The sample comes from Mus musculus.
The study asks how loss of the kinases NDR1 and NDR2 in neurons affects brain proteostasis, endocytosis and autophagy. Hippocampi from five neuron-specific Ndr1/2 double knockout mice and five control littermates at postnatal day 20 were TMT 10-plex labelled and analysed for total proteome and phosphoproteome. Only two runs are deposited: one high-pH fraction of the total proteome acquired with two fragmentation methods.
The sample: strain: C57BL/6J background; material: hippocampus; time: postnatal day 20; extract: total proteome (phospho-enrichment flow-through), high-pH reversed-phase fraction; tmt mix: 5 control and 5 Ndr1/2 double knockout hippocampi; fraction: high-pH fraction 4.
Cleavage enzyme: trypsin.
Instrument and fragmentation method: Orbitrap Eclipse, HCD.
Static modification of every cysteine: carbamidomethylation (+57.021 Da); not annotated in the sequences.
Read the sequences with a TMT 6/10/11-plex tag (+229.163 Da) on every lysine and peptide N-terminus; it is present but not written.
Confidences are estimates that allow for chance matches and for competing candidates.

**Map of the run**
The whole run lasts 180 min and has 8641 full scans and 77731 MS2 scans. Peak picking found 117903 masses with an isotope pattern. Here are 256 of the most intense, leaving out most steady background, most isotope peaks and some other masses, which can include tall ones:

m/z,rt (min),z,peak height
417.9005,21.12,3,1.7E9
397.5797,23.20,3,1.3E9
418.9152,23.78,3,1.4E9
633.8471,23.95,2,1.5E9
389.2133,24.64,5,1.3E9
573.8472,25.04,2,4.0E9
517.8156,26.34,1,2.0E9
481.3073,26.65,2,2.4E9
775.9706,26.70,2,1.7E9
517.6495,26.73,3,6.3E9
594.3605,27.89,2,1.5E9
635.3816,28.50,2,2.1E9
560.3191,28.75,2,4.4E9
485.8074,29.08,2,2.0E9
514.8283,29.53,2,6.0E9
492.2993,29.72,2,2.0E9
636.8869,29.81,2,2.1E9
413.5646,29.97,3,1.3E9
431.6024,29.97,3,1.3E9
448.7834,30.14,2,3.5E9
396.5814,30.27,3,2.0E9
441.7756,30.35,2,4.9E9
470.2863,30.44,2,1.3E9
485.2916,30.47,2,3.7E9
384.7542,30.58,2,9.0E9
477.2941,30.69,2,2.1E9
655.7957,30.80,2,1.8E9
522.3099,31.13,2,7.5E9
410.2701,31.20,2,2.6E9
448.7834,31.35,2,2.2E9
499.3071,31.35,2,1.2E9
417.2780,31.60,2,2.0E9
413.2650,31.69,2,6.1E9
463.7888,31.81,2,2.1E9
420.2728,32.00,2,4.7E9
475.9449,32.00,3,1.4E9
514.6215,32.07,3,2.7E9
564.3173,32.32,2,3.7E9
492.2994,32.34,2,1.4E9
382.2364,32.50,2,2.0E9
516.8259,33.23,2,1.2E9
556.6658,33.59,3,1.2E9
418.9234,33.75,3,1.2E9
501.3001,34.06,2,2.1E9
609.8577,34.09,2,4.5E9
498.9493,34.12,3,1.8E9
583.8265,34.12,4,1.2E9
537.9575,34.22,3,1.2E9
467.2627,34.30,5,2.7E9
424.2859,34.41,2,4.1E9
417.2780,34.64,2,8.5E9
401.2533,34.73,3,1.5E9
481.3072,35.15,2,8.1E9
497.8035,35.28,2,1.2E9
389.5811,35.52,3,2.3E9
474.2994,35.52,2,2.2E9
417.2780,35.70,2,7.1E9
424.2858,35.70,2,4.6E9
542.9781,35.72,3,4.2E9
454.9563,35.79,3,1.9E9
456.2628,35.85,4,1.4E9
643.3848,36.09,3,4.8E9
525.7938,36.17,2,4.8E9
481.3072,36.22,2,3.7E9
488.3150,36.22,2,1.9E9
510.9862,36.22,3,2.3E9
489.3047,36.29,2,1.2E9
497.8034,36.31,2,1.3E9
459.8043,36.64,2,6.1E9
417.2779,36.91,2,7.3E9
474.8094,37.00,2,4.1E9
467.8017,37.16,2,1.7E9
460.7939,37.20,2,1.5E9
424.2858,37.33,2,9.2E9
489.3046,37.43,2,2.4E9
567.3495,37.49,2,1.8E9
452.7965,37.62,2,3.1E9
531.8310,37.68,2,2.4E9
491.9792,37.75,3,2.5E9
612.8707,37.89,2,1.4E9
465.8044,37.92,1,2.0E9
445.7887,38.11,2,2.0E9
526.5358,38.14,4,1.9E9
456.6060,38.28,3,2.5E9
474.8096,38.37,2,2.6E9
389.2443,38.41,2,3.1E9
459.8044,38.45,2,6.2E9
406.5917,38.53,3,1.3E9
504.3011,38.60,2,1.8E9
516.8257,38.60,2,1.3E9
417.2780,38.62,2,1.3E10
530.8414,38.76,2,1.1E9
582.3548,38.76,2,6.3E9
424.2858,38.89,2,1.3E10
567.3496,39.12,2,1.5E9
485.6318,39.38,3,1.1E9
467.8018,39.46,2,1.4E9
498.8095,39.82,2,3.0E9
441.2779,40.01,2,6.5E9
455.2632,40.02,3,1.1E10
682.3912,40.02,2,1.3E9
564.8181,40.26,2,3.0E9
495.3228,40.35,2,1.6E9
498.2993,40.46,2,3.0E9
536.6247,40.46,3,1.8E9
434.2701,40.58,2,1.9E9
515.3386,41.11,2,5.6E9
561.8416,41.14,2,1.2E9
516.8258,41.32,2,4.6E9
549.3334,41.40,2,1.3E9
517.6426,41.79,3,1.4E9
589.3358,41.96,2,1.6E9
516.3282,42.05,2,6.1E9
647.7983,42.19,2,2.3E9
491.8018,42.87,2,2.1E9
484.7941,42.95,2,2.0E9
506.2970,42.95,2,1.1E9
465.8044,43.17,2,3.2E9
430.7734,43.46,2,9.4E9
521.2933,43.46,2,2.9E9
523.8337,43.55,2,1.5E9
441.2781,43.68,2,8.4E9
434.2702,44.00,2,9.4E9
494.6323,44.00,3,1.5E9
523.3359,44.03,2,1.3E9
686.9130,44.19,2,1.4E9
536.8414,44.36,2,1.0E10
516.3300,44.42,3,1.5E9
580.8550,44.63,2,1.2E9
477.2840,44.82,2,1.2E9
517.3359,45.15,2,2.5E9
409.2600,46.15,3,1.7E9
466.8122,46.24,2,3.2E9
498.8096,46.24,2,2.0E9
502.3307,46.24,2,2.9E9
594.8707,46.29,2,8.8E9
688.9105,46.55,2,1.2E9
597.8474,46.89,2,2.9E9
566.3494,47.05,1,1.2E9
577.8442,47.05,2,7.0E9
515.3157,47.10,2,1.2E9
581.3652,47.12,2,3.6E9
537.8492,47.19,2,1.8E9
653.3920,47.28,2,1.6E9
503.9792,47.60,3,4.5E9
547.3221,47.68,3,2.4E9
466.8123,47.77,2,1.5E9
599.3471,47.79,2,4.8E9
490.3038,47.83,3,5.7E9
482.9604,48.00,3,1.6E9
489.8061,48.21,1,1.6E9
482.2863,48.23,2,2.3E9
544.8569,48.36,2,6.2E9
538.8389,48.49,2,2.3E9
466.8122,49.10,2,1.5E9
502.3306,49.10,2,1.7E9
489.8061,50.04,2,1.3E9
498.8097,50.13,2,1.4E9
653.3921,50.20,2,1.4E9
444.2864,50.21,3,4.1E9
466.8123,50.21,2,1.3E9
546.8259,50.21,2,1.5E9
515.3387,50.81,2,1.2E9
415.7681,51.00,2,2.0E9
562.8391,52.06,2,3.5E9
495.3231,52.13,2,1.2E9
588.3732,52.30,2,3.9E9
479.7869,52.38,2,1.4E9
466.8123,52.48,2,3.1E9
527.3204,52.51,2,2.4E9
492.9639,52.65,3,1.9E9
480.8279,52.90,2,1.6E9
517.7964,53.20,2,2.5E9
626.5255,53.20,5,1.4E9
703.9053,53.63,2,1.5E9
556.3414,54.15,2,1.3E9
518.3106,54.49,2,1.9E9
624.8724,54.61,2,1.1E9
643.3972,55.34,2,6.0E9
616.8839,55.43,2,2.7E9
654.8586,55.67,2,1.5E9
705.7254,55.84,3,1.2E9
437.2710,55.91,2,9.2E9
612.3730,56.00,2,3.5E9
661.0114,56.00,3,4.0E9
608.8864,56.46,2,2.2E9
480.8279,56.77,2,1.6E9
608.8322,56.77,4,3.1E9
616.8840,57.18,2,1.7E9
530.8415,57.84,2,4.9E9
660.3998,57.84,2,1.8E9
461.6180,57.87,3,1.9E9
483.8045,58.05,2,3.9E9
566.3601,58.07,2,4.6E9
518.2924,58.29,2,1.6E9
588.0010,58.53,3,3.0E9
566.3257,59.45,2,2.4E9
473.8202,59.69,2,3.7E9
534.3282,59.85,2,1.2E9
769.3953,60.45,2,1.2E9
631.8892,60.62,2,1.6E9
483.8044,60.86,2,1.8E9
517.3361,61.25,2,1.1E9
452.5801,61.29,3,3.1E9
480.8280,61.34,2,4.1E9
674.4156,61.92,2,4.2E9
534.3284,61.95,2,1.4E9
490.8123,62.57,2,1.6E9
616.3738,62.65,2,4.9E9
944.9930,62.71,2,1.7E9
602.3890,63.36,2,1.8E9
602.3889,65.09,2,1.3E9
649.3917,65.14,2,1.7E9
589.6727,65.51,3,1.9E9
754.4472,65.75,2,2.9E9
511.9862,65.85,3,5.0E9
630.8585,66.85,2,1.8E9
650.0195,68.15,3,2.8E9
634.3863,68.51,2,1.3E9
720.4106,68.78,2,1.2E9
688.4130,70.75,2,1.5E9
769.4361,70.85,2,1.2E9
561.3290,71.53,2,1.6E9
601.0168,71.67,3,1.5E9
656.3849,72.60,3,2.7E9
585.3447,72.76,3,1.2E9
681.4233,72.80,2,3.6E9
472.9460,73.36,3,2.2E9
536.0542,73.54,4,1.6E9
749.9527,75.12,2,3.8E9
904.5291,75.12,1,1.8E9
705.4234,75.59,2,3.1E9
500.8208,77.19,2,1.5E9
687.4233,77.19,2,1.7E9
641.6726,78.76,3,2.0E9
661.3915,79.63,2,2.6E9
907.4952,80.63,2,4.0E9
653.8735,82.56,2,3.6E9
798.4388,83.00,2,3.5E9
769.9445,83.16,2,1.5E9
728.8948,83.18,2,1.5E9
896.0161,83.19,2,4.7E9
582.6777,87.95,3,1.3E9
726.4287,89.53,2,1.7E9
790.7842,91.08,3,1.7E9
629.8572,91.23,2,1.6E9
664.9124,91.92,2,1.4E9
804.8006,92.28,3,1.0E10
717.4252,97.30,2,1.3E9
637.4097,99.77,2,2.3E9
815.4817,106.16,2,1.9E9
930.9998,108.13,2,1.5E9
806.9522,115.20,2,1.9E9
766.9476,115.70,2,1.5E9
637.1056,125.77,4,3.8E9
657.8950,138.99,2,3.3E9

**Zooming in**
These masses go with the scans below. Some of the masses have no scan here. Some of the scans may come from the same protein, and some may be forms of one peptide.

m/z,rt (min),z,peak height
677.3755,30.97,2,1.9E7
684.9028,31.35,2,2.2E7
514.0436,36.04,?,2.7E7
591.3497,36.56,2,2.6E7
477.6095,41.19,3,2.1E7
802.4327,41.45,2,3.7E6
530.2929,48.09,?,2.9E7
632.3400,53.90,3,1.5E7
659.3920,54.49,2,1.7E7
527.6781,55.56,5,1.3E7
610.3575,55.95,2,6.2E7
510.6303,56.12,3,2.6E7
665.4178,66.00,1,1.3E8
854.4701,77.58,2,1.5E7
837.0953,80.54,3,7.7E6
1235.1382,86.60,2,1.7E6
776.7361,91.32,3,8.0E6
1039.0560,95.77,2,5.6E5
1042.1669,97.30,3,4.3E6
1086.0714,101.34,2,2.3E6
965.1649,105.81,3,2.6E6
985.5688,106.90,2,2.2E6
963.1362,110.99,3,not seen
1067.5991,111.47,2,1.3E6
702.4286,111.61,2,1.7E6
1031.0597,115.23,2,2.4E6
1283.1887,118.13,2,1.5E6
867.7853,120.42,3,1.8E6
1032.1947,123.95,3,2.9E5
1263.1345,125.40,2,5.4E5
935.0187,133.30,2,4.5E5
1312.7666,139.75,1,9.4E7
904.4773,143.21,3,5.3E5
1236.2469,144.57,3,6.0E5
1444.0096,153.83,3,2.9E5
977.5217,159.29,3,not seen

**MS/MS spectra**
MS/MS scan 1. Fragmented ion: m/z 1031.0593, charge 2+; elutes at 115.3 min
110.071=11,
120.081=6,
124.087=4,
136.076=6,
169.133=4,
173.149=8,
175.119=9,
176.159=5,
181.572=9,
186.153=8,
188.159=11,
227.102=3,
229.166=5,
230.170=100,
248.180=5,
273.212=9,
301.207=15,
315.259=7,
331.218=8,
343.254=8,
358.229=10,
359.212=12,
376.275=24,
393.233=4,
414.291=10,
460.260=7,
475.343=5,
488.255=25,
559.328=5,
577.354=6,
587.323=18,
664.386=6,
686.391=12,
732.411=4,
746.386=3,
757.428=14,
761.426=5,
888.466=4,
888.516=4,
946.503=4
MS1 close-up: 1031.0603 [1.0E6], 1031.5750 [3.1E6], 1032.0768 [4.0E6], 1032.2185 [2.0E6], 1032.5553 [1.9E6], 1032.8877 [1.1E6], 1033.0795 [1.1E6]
Suggested sequence: EEVVAMIGDGPCVVK [99%]
What each peak is: 230.170 whole tag | 331.218 a1 | 359.212 b1 | 376.275 y1 | 460.260 a2 | 475.343 y2 | 488.255 b2 | 559.328 a3 | 587.323 b3 | 686.391 b4 | 757.428 b5 | 888.466 b6 | 888.516 y6

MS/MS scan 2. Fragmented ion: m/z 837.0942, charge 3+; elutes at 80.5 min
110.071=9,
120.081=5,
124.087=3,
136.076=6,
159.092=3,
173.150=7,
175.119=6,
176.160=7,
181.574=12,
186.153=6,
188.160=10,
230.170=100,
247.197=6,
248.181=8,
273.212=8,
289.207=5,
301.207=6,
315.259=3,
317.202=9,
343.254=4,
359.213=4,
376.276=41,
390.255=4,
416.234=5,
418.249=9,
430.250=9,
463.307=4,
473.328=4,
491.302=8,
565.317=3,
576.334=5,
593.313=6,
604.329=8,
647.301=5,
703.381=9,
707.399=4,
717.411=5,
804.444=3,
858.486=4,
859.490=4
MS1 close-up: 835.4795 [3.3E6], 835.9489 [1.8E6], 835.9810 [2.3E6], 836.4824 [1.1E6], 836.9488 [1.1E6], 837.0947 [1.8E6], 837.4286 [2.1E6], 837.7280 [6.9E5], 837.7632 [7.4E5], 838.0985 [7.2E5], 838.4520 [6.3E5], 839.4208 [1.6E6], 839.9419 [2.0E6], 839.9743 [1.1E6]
Suggested sequence: STWISSANPNDRTFPDDK [90%]
What each peak is: 120.081 F immonium | 159.092 W immonium | 230.170 whole tag | 289.207 a1 | 317.202 b1 | 376.276 y1 | 390.255 a2 | 418.249 b2 | 491.302 y2 | 576.334 a3 | 604.329 b3 | 703.381 y4 | 717.411 b4 | 804.444 b5

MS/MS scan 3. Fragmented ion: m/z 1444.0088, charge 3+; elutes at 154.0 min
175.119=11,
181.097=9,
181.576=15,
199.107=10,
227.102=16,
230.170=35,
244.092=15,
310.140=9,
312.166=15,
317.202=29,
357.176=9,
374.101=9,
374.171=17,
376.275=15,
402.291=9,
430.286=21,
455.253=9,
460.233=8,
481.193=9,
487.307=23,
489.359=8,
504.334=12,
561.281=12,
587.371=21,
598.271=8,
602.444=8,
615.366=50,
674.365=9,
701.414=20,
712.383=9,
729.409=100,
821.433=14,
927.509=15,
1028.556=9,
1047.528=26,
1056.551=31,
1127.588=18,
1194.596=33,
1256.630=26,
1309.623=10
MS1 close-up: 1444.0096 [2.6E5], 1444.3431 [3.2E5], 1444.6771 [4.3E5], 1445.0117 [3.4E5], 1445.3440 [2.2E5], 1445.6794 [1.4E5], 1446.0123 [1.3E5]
Suggested sequence: not identified
Part of the spectrum fits: SLGQNPTEAELQDM[Oxidation]INEVDADGNGTIDFPEFLTM[Oxidation]MAR, 3+, precursor 1444.34. Ions: 175.119 y1 | 430.286 b2 | 487.307 b3 | 615.366 b4 | 729.409 b5 | 927.509 b7 | 1056.551 b8 | 1127.588 b9 | 1256.630 b10

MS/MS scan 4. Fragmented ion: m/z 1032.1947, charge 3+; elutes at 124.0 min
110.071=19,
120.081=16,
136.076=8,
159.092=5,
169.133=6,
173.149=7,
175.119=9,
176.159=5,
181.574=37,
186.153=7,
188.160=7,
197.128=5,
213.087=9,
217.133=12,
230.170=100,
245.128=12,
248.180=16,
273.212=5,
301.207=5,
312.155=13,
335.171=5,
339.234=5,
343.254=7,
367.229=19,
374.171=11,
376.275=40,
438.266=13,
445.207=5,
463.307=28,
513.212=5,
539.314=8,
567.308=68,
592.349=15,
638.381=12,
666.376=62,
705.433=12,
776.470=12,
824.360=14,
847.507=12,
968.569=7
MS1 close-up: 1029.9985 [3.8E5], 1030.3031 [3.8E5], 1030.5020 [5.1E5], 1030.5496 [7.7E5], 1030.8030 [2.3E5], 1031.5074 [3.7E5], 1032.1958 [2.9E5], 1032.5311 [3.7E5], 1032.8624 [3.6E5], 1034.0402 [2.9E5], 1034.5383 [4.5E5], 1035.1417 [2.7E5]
Suggested sequence: HAEVPPGTCPVDPFEAQWAALESK [90%]
What each peak is: 110.071 H immonium | 120.081 F immonium | 159.092 W immonium | 169.133 int(VP-CO) | 197.128 int(VP) | 213.087 int(DP) | 217.133 int(PF-CO) | 230.170 whole tag | 245.128 int(PF) | 312.155 int(PVD) | 339.234 a1 | 367.229 b1 | 374.171 int(PFE) | 376.275 y1 | 438.266 b2 | 445.207 int(PFEA) | 463.307 y2 | 513.212 int(PPGTC) | 539.314 a3 | 567.308 b3 | 592.349 y3 | 638.381 a4 | 666.376 b4 | 705.433 y4 | 776.470 y5 | 847.507 y6

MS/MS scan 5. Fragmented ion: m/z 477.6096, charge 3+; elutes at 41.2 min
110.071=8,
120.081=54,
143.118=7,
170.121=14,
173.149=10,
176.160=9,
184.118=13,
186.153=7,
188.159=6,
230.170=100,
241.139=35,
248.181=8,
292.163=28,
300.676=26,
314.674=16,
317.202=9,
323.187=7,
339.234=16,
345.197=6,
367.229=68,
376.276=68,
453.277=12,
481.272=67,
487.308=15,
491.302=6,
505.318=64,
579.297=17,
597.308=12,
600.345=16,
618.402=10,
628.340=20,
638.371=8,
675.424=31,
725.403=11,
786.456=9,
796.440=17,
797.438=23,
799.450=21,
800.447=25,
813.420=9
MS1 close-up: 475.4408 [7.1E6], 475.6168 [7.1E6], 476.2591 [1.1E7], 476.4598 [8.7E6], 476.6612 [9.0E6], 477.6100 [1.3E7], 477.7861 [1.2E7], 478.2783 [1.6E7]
Suggested sequence: HNFQGIEK [99%]
What each peak is: 110.071 H immonium | 120.081 F immonium | 184.118 b1(2+) | 230.170 whole tag | 241.139 b2(2+) | 314.674 b3(2+) | 339.234 a1 | 367.229 b1 | 376.276 y1 | 453.277 a2 | 481.272 b2 | 487.308 y2-H2O | 505.318 y2 | 600.345 a3 | 618.402 y3 | 628.340 b3 | 675.424 y4 | 786.456 y5-NH3 | 813.420 b5

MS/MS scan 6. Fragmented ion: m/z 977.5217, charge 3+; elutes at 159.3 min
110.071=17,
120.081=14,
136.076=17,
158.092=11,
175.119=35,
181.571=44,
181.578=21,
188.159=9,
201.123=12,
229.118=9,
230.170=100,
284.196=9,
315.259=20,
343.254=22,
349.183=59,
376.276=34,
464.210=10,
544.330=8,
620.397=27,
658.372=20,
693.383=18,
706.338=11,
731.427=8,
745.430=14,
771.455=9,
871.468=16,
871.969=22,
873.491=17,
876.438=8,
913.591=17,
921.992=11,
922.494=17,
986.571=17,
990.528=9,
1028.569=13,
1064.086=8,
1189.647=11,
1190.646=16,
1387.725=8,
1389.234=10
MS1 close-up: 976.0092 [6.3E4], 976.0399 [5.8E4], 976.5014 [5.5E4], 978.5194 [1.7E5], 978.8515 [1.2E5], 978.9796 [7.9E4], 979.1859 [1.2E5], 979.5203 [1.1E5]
Suggested sequence: ISNNITLREDQLDTVLAVLEDSSR [99%]
What each peak is: 158.092 y1-NH3 | 175.119 y1 | 230.170 whole tag | 284.196 int(VLA) | 315.259 a1 | 343.254 b1 | 349.183 y3 | 464.210 y4 | 544.330 b3 | 658.372 b4 | 693.383 b10(2+) | 706.338 y6 | 771.455 b5 | 871.468 b13(2+) | 871.969 b13(2+)+i | 876.438 y8 | 921.992 b14(2+) | 922.494 b14(2+)+i | 1189.647 y11 | 1190.646 y11+i

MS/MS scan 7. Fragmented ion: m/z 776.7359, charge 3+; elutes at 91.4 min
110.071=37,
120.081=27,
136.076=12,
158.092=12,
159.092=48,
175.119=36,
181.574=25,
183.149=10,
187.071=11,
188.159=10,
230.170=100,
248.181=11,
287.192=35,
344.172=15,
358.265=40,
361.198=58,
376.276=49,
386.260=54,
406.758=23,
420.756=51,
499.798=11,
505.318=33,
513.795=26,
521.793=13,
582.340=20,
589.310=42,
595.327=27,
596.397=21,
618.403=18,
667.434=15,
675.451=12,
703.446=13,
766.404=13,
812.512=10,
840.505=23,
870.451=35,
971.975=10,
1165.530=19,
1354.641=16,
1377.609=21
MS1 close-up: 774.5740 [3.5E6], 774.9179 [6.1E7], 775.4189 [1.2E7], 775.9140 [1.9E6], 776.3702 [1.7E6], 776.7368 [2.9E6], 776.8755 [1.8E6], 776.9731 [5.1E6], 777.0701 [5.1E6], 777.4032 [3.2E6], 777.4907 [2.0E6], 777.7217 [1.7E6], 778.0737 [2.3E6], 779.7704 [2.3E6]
Suggested sequence: GVPLAQRPDSCTLDVEWR [99%]
What each peak is: 158.092 y1-NH3 | 159.092 W immonium | 175.119 y1 | 230.170 whole tag | 287.192 b1 | 344.172 y2-NH3 | 358.265 a2 | 361.198 y2 | 386.260 b2 | 582.340 b9(2+) | 589.310 y4 | 596.397 b4 | 667.434 b5 | 870.451 b14(2+) | 971.975 y16(2+) | 1165.530 y9 | 1377.609 y11

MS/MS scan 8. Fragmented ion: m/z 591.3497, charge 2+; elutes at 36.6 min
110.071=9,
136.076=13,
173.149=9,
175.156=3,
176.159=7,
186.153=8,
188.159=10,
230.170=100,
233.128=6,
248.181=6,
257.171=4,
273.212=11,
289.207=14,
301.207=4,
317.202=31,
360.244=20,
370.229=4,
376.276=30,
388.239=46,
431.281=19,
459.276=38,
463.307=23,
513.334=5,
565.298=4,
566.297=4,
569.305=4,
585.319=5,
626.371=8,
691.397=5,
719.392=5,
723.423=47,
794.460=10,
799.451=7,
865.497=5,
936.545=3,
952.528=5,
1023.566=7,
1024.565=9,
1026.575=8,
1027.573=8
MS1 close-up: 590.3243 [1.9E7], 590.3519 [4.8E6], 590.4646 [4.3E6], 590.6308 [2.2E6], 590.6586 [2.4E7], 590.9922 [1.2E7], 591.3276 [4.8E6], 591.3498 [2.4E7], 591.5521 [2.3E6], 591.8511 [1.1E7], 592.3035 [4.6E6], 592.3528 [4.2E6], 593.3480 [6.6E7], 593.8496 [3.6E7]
Suggested sequence: SAAPYSK [99%]
What each peak is: 136.076 Y immonium | 230.170 whole tag | 289.207 a1 | 317.202 b1 | 360.244 a2 | 370.229 b2-H2O | 376.276 y1 | 388.239 b2 | 431.281 a3 | 459.276 b3 | 463.307 y2 | 626.371 y3 | 691.397 a5 | 719.392 b5 | 723.423 y4 | 794.460 y5 | 865.497 y6

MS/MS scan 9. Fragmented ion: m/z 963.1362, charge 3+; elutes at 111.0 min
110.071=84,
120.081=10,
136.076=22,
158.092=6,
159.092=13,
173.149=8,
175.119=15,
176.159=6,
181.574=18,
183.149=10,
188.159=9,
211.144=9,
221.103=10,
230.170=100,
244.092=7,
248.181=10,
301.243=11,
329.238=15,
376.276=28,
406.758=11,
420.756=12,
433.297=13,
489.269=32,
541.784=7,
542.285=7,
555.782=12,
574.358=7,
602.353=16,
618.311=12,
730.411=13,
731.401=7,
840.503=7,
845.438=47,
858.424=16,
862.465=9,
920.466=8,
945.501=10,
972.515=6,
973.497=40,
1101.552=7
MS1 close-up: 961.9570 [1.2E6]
Suggested sequence: VCLQDQHYYSYVELPLACQGGR picked at isotope +2 [90%]
What each peak is: 110.071 H immonium | 136.076 Y immonium | 158.092 y1-NH3 | 175.119 y1 | 183.149 int(LP-CO) | 211.144 int(LP) | 230.170 whole tag | 244.092 int(QD) | 301.243 a1 | 329.238 b1 | 489.269 b2 | 555.782 b7(2+) | 574.358 a3 | 602.353 b3 | 730.411 b4 | 845.438 b5 | 858.424 y8 | 945.501 a6 | 973.497 b6

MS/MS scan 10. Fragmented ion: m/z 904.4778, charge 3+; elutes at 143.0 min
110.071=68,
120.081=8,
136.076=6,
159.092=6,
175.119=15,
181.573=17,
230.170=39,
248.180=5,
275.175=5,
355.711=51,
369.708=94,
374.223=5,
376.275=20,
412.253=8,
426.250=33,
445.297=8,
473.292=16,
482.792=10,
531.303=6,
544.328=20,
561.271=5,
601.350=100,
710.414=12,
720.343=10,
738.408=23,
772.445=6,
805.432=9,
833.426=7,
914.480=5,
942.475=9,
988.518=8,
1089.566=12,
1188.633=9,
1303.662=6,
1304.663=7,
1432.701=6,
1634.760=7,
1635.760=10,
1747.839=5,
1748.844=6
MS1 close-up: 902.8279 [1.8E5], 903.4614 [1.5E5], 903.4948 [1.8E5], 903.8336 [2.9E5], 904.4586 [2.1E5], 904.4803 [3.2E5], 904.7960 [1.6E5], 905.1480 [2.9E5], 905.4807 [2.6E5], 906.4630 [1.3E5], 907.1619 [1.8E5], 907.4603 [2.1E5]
Suggested sequence: SGVAGHLILSDEDVTSELQGLWR [99%]
What each peak is: 110.071 H immonium | 159.092 W immonium | 175.119 y1 | 230.170 whole tag | 369.708 b6(2+) | 374.223 b2 | 412.253 int(LQGL) | 426.250 b7(2+) | 445.297 a3 | 473.292 b3 | 482.792 b8(2+) | 531.303 y4 | 544.328 b4 | 601.350 b5 | 710.414 a6 | 738.408 b6 | 772.445 y6 | 988.518 y8 | 1089.566 y9 | 1188.633 y10 | 1303.662 y11 | 1304.663 y11+i | 1432.701 y12 | 1634.760 y14 | 1635.760 y14+i | 1747.839 y15 | 1748.844 y15+i

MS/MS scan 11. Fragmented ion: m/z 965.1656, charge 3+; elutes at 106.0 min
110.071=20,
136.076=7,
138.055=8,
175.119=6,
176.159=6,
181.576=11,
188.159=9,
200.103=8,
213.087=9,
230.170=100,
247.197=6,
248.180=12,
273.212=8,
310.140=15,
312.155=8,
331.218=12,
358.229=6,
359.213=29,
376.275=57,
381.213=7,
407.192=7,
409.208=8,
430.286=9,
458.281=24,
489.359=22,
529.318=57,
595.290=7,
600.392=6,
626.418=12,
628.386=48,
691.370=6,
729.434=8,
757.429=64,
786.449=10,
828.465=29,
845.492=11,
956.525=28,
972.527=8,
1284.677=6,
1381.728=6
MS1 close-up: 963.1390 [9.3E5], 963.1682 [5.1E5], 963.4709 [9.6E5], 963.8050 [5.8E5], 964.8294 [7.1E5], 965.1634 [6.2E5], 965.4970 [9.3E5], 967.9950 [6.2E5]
Suggested sequence: EVAVEAQVECAPPPDVWCHIK picked at isotope +1 [99%]
What each peak is: 110.071 H immonium | 200.103 int(AQ) | 213.087 int(PD) | 230.170 whole tag | 310.140 int(PPD) | 312.155 int(PDV) | 331.218 a1 | 359.213 b1 | 376.275 y1 | 407.192 int(PPPD) | 409.208 int(PPDV) | 430.286 a2 | 458.281 b2 | 489.359 y2 | 529.318 b3 | 595.290 int(PPDVW) | 600.392 a4 | 626.418 y3 | 628.386 b4 | 729.434 a5 | 757.429 b5 | 786.449 y4 | 828.465 b6 | 956.525 b7 | 972.527 y5

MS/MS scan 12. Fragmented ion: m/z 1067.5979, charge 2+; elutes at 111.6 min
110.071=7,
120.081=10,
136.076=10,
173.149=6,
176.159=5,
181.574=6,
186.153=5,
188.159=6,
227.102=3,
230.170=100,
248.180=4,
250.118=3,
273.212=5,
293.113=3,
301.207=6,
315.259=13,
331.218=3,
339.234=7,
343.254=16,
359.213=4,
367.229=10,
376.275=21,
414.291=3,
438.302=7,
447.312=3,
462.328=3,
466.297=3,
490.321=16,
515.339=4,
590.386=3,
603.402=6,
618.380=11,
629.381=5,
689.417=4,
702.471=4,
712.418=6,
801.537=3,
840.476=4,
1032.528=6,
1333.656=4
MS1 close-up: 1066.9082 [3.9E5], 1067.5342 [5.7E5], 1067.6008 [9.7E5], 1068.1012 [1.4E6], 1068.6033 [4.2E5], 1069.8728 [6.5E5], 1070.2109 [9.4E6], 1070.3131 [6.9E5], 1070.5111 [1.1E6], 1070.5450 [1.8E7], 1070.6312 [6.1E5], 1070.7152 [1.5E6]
Suggested sequence: IFQANNDATEVVLNK [99%]
What each peak is: 120.081 F immonium | 230.170 whole tag | 315.259 a1 | 343.254 b1 | 376.275 y1 | 462.328 a2 | 490.321 b2 | 590.386 a3 | 603.402 y3 | 618.380 b3 | 689.417 b4 | 702.471 y4 | 801.537 y5 | 1032.528 b7 | 1333.656 b10

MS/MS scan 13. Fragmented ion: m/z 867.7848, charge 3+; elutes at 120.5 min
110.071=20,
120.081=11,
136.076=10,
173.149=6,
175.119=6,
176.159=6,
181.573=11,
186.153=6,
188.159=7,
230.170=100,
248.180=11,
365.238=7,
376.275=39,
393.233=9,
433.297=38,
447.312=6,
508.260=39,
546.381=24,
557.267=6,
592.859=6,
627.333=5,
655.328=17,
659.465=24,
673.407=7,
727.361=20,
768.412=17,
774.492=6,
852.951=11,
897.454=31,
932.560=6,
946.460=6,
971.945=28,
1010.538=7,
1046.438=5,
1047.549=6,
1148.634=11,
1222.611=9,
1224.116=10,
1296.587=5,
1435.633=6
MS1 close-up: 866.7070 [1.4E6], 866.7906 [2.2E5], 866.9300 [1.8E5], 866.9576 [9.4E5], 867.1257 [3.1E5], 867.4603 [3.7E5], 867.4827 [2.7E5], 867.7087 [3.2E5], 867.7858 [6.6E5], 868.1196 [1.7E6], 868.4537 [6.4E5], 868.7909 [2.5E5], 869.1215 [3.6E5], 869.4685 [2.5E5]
Suggested sequence: YDFIEIRDGDSESADLLGK [99%]
What each peak is: 120.081 F immonium | 136.076 Y immonium | 230.170 whole tag | 365.238 a1 | 376.275 y1 | 393.233 b1 | 433.297 y2 | 508.260 b2 | 546.381 y3 | 627.333 a3 | 655.328 b3 | 659.465 y4 | 727.361 b10(2+) | 768.412 b4 | 774.492 y5 | 852.951 y14(2+) | 897.454 b5 | 932.560 y7 | 971.945 b15(2+) | 1010.538 b6 | 1047.549 y17(2+) | 1148.634 y9

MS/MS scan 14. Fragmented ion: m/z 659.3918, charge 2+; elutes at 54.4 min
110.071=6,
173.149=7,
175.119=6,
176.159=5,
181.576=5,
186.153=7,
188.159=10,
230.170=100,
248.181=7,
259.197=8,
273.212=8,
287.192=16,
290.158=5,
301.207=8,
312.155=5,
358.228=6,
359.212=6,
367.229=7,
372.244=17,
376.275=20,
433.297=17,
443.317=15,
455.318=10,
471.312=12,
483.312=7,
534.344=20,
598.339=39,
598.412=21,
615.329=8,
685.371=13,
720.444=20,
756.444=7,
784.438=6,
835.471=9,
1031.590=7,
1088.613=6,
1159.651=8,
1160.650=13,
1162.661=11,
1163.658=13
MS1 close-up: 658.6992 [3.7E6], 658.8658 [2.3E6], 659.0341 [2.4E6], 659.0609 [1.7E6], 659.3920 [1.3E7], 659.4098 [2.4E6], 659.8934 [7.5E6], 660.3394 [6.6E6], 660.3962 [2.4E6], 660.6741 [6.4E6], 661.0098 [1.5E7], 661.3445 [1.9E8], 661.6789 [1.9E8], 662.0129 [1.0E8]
Suggested sequence: GPVDSVTGK [99%]
What each peak is: 230.170 whole tag | 259.197 a1 | 287.192 b1 | 312.155 int(PVD) | 376.275 y1 | 433.297 y2 | 455.318 a3 | 483.312 b3 | 534.344 y3 | 598.339 b4 | 685.371 b5 | 720.444 y5 | 756.444 a6 | 784.438 b6 | 835.471 y6 | 1031.590 y8

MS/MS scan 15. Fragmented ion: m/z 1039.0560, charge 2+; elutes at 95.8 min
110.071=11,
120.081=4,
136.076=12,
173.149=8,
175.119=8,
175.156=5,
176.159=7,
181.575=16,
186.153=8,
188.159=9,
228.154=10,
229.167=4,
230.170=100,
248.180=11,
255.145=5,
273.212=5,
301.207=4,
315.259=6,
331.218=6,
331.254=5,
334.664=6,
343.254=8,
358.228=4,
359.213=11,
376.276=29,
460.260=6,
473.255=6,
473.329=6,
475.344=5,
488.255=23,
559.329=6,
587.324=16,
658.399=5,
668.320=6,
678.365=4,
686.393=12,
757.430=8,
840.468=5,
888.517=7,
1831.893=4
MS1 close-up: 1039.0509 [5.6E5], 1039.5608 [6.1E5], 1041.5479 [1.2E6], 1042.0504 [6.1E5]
Relative to scan 1, the neutral mass is about 15.99 Da heavier. The peaks in common include scan 1's b1, b2, b3, b4, b5, y1, y2 and y6.
Suggested sequence: EEVVAM[Oxidation]IGDGPCVVK [99%]
What each peak is: 230.170 whole tag | 331.218 a1 | 359.213 b1 | 376.276 y1 | 460.260 a2 | 475.344 y2 | 488.255 b2 | 559.329 a3 | 587.324 b3 | 658.399 a4 | 686.393 b4 | 757.430 b5 | 840.468 b6-CH4SO | 888.517 y6

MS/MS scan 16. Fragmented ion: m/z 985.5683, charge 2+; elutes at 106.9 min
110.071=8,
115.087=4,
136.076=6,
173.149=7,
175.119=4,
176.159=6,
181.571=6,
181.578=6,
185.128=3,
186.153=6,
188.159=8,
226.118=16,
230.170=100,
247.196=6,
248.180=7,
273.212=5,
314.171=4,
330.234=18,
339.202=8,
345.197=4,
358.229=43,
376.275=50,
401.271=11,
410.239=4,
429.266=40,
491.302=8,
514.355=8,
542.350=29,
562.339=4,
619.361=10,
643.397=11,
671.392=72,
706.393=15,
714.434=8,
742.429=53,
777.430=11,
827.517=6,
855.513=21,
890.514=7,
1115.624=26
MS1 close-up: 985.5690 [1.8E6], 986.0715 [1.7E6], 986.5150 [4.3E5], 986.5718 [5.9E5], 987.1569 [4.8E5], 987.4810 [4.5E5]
Suggested sequence: QALEALPQLASGADK [99%]
What each peak is: 185.128 int(AL) | 226.118 int(PQ) | 230.170 whole tag | 314.171 int(ALE) | 330.234 a1 | 339.202 int(LPQ) | 358.229 b1 | 376.275 y1 | 401.271 a2 | 410.239 int(ALPQ) | 429.266 b2 | 491.302 y2 | 514.355 a3 | 542.350 b3 | 562.339 y3 | 619.361 y4 | 643.397 a4 | 671.392 b4 | 706.393 y5 | 714.434 a5 | 742.429 b5 | 777.430 y6 | 827.517 a6 | 855.513 b6 | 890.514 y7 | 1115.624 y9

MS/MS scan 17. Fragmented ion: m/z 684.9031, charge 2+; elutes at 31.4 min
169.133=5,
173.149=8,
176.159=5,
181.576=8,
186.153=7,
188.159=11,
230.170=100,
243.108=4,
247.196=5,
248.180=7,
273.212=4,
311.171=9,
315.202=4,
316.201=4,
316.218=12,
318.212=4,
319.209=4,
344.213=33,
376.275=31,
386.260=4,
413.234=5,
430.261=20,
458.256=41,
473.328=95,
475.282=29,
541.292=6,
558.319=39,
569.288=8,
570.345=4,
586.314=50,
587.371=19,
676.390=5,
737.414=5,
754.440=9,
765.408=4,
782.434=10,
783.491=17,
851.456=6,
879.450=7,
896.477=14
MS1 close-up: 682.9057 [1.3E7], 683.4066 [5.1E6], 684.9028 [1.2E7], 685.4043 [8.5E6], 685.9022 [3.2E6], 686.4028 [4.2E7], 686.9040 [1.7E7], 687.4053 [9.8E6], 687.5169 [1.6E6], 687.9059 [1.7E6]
Suggested sequence: NNQPVNPK [99%]
What each peak is: 230.170 whole tag | 243.108 int(NQ) | 311.171 int(PVN) | 316.218 a1 | 344.213 b1 | 376.275 y1 | 430.261 a2 | 458.256 b2 | 473.328 y2 | 558.319 a3 | 569.288 b3-NH3 | 570.345 y3-NH3 | 586.314 b3 | 587.371 y3 | 676.390 precursor-NH3(2+) | 754.440 a5 | 765.408 b5-NH3 | 782.434 b5 | 783.491 y5 | 879.450 b6-NH3 | 896.477 b6

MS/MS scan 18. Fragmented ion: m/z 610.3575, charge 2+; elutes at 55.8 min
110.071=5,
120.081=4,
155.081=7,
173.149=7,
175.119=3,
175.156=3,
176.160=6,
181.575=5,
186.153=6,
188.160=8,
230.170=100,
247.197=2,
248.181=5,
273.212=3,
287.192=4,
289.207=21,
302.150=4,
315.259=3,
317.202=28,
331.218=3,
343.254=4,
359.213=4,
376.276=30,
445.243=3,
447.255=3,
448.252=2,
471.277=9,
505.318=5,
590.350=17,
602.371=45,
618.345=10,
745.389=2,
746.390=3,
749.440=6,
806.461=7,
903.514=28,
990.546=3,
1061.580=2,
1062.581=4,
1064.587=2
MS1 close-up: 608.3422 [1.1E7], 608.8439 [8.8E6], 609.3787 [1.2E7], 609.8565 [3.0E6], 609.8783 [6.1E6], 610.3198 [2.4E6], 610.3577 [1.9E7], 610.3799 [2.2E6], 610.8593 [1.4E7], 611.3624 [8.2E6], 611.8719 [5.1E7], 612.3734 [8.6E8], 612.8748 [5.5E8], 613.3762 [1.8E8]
Suggested sequence: SPGFPEK [99%]
What each peak is: 120.081 F immonium | 155.081 int(PG) | 230.170 whole tag | 289.207 a1 | 302.150 int(PGF) | 317.202 b1 | 376.276 y1 | 471.277 b3 | 505.318 y2 | 590.350 a4 | 602.371 y3 | 618.345 b4 | 749.440 y4 | 806.461 y5 | 903.514 y6

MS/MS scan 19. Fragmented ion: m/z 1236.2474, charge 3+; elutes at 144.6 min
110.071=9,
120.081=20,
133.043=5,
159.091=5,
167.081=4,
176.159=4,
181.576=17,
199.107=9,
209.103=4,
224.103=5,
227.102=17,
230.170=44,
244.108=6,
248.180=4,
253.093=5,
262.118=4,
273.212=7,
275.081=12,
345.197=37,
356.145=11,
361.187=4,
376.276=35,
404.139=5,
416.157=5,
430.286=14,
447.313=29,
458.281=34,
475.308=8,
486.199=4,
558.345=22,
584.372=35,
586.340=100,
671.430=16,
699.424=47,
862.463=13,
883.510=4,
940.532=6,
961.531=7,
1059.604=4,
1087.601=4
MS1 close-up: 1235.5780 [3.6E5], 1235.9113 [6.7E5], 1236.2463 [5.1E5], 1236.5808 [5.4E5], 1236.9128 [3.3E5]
Suggested sequence: DLQLPSGFNCNFDFPEETCGWVYDHAK picked at isotope +2 [90%]
What each peak is: 110.071 H immonium | 120.081 F immonium | 133.043 C(cam) immonium | 159.091 W immonium | 199.107 int(PE-CO) | 209.103 int(HA) | 227.102 int(PE) | 230.170 whole tag | 244.108 int(GW) | 253.093 int(DH) | 262.118 int(FN) | 275.081 int(NC) | 345.197 b1 | 356.145 int(PEE) | 376.276 y1 | 404.139 int(CGW) | 416.157 int(YDH) | 430.286 a2 | 447.313 y2 | 458.281 b2 | 558.345 a3 | 584.372 y3 | 586.340 b3 | 671.430 a4 | 699.424 b4 | 862.463 y5 | 883.510 b6 | 940.532 b7 | 961.531 y6 | 1059.604 a8 | 1087.601 b8

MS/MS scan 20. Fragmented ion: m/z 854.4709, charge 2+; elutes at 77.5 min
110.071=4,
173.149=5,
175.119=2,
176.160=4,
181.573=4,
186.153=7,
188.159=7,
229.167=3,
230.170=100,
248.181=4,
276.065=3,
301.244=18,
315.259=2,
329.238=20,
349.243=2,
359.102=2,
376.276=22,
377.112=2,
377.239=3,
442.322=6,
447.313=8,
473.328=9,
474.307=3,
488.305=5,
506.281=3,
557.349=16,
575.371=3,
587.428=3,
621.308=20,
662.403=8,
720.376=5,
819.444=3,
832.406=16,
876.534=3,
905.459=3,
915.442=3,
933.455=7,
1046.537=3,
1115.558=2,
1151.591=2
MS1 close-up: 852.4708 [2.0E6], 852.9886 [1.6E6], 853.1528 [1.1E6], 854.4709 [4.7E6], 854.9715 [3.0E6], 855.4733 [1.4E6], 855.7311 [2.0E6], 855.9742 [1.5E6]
Suggested sequence: VLDCDTISQAK [99%]
What each peak is: 230.170 whole tag | 301.244 a1 | 329.238 b1 | 359.102 int(CDT-H2O) | 376.276 y1 | 377.112 int(CDT) | 442.322 b2 | 447.313 y2 | 557.349 b3 | 575.371 y3 | 662.403 y4 | 832.406 b5 | 876.534 y6 | 905.459 a6 | 915.442 b6-H2O | 933.455 b6 | 1046.537 b7 | 1115.558 b8-H2O | 1151.591 y8

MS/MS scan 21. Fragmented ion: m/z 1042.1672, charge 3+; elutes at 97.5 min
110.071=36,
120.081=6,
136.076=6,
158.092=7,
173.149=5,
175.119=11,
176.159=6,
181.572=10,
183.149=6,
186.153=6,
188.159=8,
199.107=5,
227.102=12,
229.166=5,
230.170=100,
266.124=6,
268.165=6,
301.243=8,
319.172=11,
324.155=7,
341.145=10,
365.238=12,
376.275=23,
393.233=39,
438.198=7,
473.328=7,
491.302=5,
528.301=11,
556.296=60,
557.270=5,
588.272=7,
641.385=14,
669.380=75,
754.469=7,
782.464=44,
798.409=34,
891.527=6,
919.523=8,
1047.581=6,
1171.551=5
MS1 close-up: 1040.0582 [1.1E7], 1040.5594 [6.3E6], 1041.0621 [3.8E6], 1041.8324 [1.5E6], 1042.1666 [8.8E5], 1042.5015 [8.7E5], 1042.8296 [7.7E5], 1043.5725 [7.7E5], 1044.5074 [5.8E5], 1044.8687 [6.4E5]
Suggested sequence: YYLIHQEPPENFQCNVPLGM[Oxidation]ESGR picked at isotope +1 [80%]
What each peak is: 110.071 H immonium | 120.081 F immonium | 136.076 Y immonium | 158.092 y1-NH3 | 175.119 y1 | 199.107 int(EP-CO) | 227.102 int(EP) | 230.170 whole tag | 266.124 int(HQ) | 268.165 int(PLG) | 319.172 y3 | 324.155 int(EPP) | 341.145 int(PEN) | 365.238 a1 | 393.233 b1 | 438.198 int(PPEN) | 528.301 a2 | 556.296 b2 | 588.272 y6-CH4SO | 641.385 a3 | 669.380 b3 | 754.469 a4 | 782.464 b4 | 798.409 b11-H2O(2+) | 891.527 a5 | 919.523 b5 | 1047.581 b6 | 1171.551 b17-NH3(2+)

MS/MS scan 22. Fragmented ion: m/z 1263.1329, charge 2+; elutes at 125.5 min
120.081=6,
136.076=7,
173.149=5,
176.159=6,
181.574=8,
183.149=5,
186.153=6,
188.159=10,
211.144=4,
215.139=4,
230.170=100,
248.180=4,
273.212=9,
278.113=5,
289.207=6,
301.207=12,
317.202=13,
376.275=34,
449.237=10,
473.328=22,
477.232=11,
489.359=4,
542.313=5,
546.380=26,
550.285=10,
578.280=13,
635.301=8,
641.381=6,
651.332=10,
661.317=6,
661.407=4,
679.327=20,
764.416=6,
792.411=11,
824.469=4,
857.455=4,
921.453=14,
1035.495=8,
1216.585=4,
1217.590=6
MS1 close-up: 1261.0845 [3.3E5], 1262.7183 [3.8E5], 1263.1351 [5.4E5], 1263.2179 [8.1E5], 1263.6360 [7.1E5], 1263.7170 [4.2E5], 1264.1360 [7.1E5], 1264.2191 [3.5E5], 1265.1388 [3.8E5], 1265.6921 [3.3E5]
Suggested sequence: SCTTLENYNFELYDGLK [99%]
What each peak is: 120.081 F immonium | 136.076 Y immonium | 215.139 int(TL) | 230.170 whole tag | 278.113 int(NY) | 289.207 a1 | 317.202 b1 | 376.275 y1 | 449.237 a2 | 477.232 b2 | 489.359 y2 | 546.380 y3 | 550.285 a3 | 578.280 b3 | 651.332 a4 | 661.317 b4-H2O | 661.407 y4 | 679.327 b4 | 764.416 a5 | 792.411 b5 | 824.469 y5 | 921.453 b6 | 1035.495 b7
Apparently also in the isolation window: APSGVSETEEVALQPLLTPK, 2+, precursor 1262.72. Ions: 473.328 y2 | 542.313 b4 | 641.381 b5 | 857.455 b7 | 1216.585 b10

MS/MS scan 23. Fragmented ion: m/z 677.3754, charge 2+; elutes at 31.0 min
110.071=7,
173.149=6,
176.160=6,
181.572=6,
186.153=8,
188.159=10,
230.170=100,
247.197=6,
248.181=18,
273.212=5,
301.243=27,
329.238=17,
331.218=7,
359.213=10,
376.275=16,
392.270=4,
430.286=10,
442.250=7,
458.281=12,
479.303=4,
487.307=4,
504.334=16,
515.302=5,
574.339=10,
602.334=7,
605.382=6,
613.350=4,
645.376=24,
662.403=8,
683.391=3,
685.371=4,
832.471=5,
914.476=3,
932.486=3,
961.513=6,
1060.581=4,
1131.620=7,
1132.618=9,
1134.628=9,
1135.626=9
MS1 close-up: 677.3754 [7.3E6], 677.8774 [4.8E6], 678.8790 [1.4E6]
Suggested sequence: VEGSM[Oxidation]TQK [99%]
What each peak is: 230.170 whole tag | 301.243 a1 | 329.238 b1 | 376.275 y1 | 430.286 a2 | 458.281 b2 | 487.307 a3 | 504.334 y2 | 515.302 b3 | 574.339 a4 | 602.334 b4 | 605.382 y3 | 645.376 precursor-CH4SO(2+) | 685.371 b5-CH4SO | 832.471 y6-CH4SO | 914.476 b7-CH4SO | 961.513 y7-CH4SO

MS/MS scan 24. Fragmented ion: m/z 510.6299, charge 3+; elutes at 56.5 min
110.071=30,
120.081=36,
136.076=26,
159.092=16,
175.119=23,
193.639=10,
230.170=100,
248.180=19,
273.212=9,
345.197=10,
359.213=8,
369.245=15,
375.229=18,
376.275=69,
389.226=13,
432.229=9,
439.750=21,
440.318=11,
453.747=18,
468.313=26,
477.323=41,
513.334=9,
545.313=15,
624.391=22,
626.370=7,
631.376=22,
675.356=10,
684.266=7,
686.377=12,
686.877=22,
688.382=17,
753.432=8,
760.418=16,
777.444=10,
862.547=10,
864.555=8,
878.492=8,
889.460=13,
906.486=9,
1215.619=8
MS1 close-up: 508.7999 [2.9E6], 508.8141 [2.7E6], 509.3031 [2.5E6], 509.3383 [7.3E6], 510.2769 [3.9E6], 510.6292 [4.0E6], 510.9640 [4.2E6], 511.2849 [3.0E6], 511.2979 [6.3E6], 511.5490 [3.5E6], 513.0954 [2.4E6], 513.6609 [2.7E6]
Suggested sequence: RVYEEFTK [99%]
What each peak is: 120.081 F immonium | 136.076 Y immonium | 193.639 b1(2+) | 230.170 whole tag | 376.275 y1 | 389.226 b4(2+) | 453.747 b5(2+) | 468.313 b2-NH3 | 477.323 y2 | 624.391 y3 | 631.376 b3-NH3 | 753.432 y4 | 760.418 b4-NH3 | 777.444 b4 | 878.492 a5 | 889.460 b5-NH3 | 906.486 b5

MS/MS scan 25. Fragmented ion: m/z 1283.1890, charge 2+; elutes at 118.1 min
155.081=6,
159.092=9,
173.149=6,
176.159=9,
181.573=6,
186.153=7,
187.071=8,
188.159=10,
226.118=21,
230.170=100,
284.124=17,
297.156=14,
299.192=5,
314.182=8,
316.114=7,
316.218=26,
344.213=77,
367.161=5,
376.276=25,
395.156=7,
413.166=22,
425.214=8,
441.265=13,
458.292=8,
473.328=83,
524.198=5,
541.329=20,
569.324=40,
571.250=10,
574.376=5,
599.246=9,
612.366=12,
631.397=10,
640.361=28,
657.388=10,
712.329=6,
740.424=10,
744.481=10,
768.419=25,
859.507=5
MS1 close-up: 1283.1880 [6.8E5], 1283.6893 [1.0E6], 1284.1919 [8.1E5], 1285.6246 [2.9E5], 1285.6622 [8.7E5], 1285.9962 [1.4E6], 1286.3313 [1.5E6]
Suggested sequence: NPQAQPGEEWLQVDLGTPK [99%]
What each peak is: 155.081 int(PG) | 159.092 W immonium | 187.071 int(GE) | 226.118 int(PQ) | 230.170 whole tag | 284.124 int(PGE) | 297.156 int(PQA) | 316.114 int(GEE) | 316.218 a1 | 344.213 b1 | 376.276 y1 | 413.166 int(PGEE) | 425.214 int(PQAQ) | 441.265 b2 | 473.328 y2 | 541.329 a3 | 569.324 b3 | 574.376 y3 | 599.246 int(PGEEW) | 612.366 a4 | 631.397 y4 | 640.361 b4 | 712.329 int(PGEEWL) | 740.424 a5 | 744.481 y5 | 768.419 b5 | 859.507 y6

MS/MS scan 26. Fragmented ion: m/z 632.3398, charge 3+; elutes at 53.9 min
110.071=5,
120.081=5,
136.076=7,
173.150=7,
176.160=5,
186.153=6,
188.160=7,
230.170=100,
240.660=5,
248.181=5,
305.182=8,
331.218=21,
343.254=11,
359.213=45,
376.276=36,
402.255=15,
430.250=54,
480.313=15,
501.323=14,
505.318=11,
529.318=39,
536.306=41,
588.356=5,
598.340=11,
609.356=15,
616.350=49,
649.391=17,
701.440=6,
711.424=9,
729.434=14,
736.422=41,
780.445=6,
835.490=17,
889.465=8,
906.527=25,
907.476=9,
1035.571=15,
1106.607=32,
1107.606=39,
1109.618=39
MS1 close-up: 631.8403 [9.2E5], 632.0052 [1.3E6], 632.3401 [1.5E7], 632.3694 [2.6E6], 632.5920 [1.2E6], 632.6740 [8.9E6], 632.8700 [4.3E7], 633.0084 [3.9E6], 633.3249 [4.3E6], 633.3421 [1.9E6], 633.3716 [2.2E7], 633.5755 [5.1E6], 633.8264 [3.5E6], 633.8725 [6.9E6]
Suggested sequence: LHEYNTQFQEK [99%]
What each peak is: 110.071 H immonium | 120.081 F immonium | 136.076 Y immonium | 230.170 whole tag | 240.660 b2(2+) | 305.182 b3(2+) | 343.254 b1 | 376.276 y1 | 480.313 b2 | 505.318 y2 | 609.356 b3 | 616.350 y3-NH3 | 780.445 y4
Apparently also in the isolation window: EAVSICK, 2+, precursor 632.87. Ions: 430.250 b2 | 529.318 b3 | 536.306 y2 | 649.391 y3 | 729.434 b5 | 736.422 y4 | 835.490 y5 | 889.465 b6 | 906.527 y6

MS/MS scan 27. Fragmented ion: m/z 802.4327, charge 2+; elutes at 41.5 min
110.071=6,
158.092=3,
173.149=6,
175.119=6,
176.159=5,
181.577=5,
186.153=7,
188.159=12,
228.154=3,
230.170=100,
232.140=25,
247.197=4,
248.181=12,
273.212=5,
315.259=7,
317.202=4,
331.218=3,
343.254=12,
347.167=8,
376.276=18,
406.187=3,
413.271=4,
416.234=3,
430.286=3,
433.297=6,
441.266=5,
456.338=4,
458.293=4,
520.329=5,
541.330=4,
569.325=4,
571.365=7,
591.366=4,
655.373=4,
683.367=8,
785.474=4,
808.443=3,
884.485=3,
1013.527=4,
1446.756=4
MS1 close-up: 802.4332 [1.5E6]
Suggested sequence: not identified

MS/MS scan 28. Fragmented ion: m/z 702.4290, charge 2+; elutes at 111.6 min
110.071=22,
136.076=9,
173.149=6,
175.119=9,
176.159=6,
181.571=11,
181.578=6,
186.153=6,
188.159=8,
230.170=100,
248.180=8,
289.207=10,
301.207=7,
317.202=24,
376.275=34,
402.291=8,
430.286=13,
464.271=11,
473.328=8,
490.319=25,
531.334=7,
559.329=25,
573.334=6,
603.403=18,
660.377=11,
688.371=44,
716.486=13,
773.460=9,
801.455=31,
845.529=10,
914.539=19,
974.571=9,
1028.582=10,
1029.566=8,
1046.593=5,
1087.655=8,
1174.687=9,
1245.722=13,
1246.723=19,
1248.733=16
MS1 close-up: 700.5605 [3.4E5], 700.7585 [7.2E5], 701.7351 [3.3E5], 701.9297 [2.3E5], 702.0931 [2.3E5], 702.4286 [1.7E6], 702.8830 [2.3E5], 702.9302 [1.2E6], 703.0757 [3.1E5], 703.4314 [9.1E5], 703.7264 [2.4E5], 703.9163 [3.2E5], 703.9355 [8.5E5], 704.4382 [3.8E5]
Suggested sequence: SLEELLNK [99%]
What each peak is: 230.170 whole tag | 289.207 a1 | 317.202 b1 | 376.275 y1 | 402.291 a2 | 430.286 b2 | 490.319 y2 | 531.334 a3 | 559.329 b3 | 603.403 y3 | 660.377 a4 | 688.371 b4 | 716.486 y4 | 773.460 a5 | 801.455 b5 | 845.529 y5 | 914.539 b6 | 974.571 y6 | 1028.582 b7 | 1087.655 y7

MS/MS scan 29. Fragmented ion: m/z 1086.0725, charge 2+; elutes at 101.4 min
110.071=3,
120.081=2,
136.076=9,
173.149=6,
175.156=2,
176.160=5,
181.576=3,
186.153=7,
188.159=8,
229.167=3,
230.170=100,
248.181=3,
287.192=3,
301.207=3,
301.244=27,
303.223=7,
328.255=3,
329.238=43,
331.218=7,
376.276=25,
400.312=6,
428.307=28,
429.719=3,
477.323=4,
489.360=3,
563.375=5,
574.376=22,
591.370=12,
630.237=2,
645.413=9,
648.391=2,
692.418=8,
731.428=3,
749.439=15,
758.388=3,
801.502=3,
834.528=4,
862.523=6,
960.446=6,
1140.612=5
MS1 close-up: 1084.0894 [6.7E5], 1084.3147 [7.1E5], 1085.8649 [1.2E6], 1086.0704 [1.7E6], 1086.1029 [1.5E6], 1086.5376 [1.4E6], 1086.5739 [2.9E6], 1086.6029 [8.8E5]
Suggested sequence: TPSQDSDYINANFIK [90%]
What each peak is: 120.081 F immonium | 136.076 Y immonium | 230.170 whole tag | 303.223 a1 | 331.218 b1 | 376.276 y1 | 489.360 y2 | 758.388 b5 | 960.446 b7

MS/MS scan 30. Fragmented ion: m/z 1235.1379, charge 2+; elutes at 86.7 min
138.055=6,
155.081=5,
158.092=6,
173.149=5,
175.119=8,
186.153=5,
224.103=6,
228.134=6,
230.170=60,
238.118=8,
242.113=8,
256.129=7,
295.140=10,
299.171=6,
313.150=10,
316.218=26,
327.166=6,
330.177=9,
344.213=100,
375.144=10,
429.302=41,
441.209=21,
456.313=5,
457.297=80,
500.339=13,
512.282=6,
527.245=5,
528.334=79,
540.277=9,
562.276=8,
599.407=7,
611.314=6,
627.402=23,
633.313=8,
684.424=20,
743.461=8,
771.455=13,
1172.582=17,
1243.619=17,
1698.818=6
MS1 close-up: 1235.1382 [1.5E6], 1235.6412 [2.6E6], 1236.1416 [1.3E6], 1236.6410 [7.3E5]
Suggested sequence: unidentified

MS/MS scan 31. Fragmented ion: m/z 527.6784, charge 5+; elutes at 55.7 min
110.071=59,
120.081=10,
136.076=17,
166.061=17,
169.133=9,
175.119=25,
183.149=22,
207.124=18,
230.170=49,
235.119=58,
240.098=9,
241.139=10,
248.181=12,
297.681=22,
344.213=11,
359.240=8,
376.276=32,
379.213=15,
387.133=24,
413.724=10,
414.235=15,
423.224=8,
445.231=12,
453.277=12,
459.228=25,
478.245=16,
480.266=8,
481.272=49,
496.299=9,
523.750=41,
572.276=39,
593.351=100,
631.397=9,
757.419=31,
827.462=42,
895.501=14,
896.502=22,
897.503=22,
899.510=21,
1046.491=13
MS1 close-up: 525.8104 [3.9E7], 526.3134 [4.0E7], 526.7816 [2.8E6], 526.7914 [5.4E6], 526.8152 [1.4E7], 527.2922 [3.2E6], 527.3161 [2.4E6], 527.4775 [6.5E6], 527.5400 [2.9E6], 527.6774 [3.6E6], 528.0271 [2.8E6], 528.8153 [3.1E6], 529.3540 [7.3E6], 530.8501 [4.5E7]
Suggested sequence: NHLYCEPPVEQPLPHPHALR picked at isotope +1 [99%]
What each peak is: 110.071 H immonium | 136.076 Y immonium | 175.119 y1 | 207.124 int(PH-CO) | 230.170 whole tag | 235.119 int(PH) | 241.139 b2(2+) | 297.681 b3(2+) | 344.213 b1 | 359.240 y3 | 379.213 b4(2+) | 387.133 int(CEP) | 414.235 y7(2+) | 423.224 int(EPPV) | 453.277 a2 | 459.228 b5(2+) | 481.272 b2 | 496.299 y4 | 523.750 b6(2+) | 572.276 b7(2+) | 593.351 y5 | 757.419 b4 | 827.462 y7 | 1046.491 b6

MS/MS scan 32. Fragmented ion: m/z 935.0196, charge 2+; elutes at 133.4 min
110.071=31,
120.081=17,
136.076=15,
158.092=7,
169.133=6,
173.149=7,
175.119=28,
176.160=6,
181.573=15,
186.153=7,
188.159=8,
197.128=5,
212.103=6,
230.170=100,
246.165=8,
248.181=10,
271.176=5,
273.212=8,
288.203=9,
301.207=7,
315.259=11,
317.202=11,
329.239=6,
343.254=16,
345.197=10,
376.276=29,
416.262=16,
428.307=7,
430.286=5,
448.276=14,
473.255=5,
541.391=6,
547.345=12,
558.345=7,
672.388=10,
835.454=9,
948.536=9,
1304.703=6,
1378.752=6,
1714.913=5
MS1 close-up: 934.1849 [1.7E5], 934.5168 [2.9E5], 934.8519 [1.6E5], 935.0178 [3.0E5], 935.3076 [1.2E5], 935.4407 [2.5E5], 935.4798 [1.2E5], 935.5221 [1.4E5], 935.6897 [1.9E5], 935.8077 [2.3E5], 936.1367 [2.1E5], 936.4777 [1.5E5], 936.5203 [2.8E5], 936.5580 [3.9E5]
Suggested sequence: SLQNYLLYEEVLR [99%]
What each peak is: 136.076 Y immonium | 158.092 y1-NH3 | 175.119 y1 | 230.170 whole tag | 271.176 y2-NH3 | 288.203 y2 | 317.202 b1 | 430.286 b2 | 558.345 b3 | 672.388 b4 | 835.454 b5 | 948.536 b6

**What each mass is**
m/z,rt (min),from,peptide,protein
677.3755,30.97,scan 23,VEGSM[Oxidation]TQK,Exoc2
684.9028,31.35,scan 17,NNQPVNPK,Pgap1
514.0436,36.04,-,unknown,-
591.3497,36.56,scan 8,SAAPYSK,Plxnb1
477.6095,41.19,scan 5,HNFQGIEK,Exoc2
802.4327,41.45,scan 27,unknown,-
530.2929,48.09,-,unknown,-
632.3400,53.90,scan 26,LHEYNTQFQEK,Pik3r1
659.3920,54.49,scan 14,GPVDSVTGK,Plxnb1
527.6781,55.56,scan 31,NHLYCEPPVEQPLPHPHALR picked at isotope +1,Plxnb1
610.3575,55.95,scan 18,SPGFPEK,Nrp2 (or a close relative)
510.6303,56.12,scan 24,RVYEEFTK,Ints4
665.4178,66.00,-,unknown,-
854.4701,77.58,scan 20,VLDCDTISQAK,Plxnb1
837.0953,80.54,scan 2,STWISSANPNDRTFPDDK,Nrp2
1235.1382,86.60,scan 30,unknown,-
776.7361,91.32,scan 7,GVPLAQRPDSCTLDVEWR,Plxnb1
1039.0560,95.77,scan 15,EEVVAM[Oxidation]IGDGPCVVK,Plxnb1
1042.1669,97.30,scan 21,YYLIHQEPPENFQCNVPLGM[Oxidation]ESGR picked at isotope +1 (uncertain),"Nrp2, if the peptide is right"
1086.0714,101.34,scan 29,TPSQDSDYINANFIK,Ptpn12
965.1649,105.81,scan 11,EVAVEAQVECAPPPDVWCHIK picked at isotope +1,Plxnb1
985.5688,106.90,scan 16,QALEALPQLASGADK,Exoc2
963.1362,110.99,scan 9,VCLQDQHYYSYVELPLACQGGR picked at isotope +2,Plxnb1
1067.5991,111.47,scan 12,IFQANNDATEVVLNK,Nrp2
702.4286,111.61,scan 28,SLEELLNK,Exoc2
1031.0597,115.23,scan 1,EEVVAMIGDGPCVVK,Plxnb1
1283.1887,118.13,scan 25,NPQAQPGEEWLQVDLGTPK,Nrp2
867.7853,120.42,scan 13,YDFIEIRDGDSESADLLGK,Nrp2
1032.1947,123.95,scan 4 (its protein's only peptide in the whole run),HAEVPPGTCPVDPFEAQWAALESK,Numb (rests on one peptide)
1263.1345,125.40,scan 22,SCTTLENYNFELYDGLK,Nrp2
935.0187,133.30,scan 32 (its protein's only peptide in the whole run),SLQNYLLYEEVLR,Asb3 (rests on one peptide)
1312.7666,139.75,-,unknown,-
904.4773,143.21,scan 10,SGVAGHLILSDEDVTSELQGLWR,Plxnb1
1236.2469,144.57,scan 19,DLQLPSGFNCNFDFPEETCGWVYDHAK picked at isotope +2,Nrp2
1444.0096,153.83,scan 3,unknown,-
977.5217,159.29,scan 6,ISNNITLREDQLDTVLAVLEDSSR,Ints4

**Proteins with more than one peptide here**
- Scans 1, 7, 8, 9, 10, 11, 14, 15, 20 and 31: 9 peptides of Plexin-B1 (Plxnb1, Q8CJH3). These scans cover residues 251-272, 438-444, 958-978, 1398-1412, 1417-1436, 1705-1713, 1755-1765 and 1775-1815 of its 2119 residues.
- Scans 2, 12, 13, 18, 19, 22 and 25: 7 peptides of Neuropilin-2 (Nrp2, O35375). These scans cover residues 85-103, 162-168, 383-397, 478-496, 637-663, 667-684 and 901-917 of its 931 residues. 1 of the peptides could also come from a close relative. Scan 21 may belong here too.
- Scans 5, 16, 23 and 28: 4 peptides of Exocyst complex component 2 (Exoc2, Q9D4H1). These scans cover residues 234-241, 736-743, 879-893 and 895-902 of its 924 residues.
- Scans 6 and 24: 2 peptides of Integrator complex subunit 4 (Ints4, Q8CIM8). These scans cover residues 8-15 and 439-462 of its 964 residues.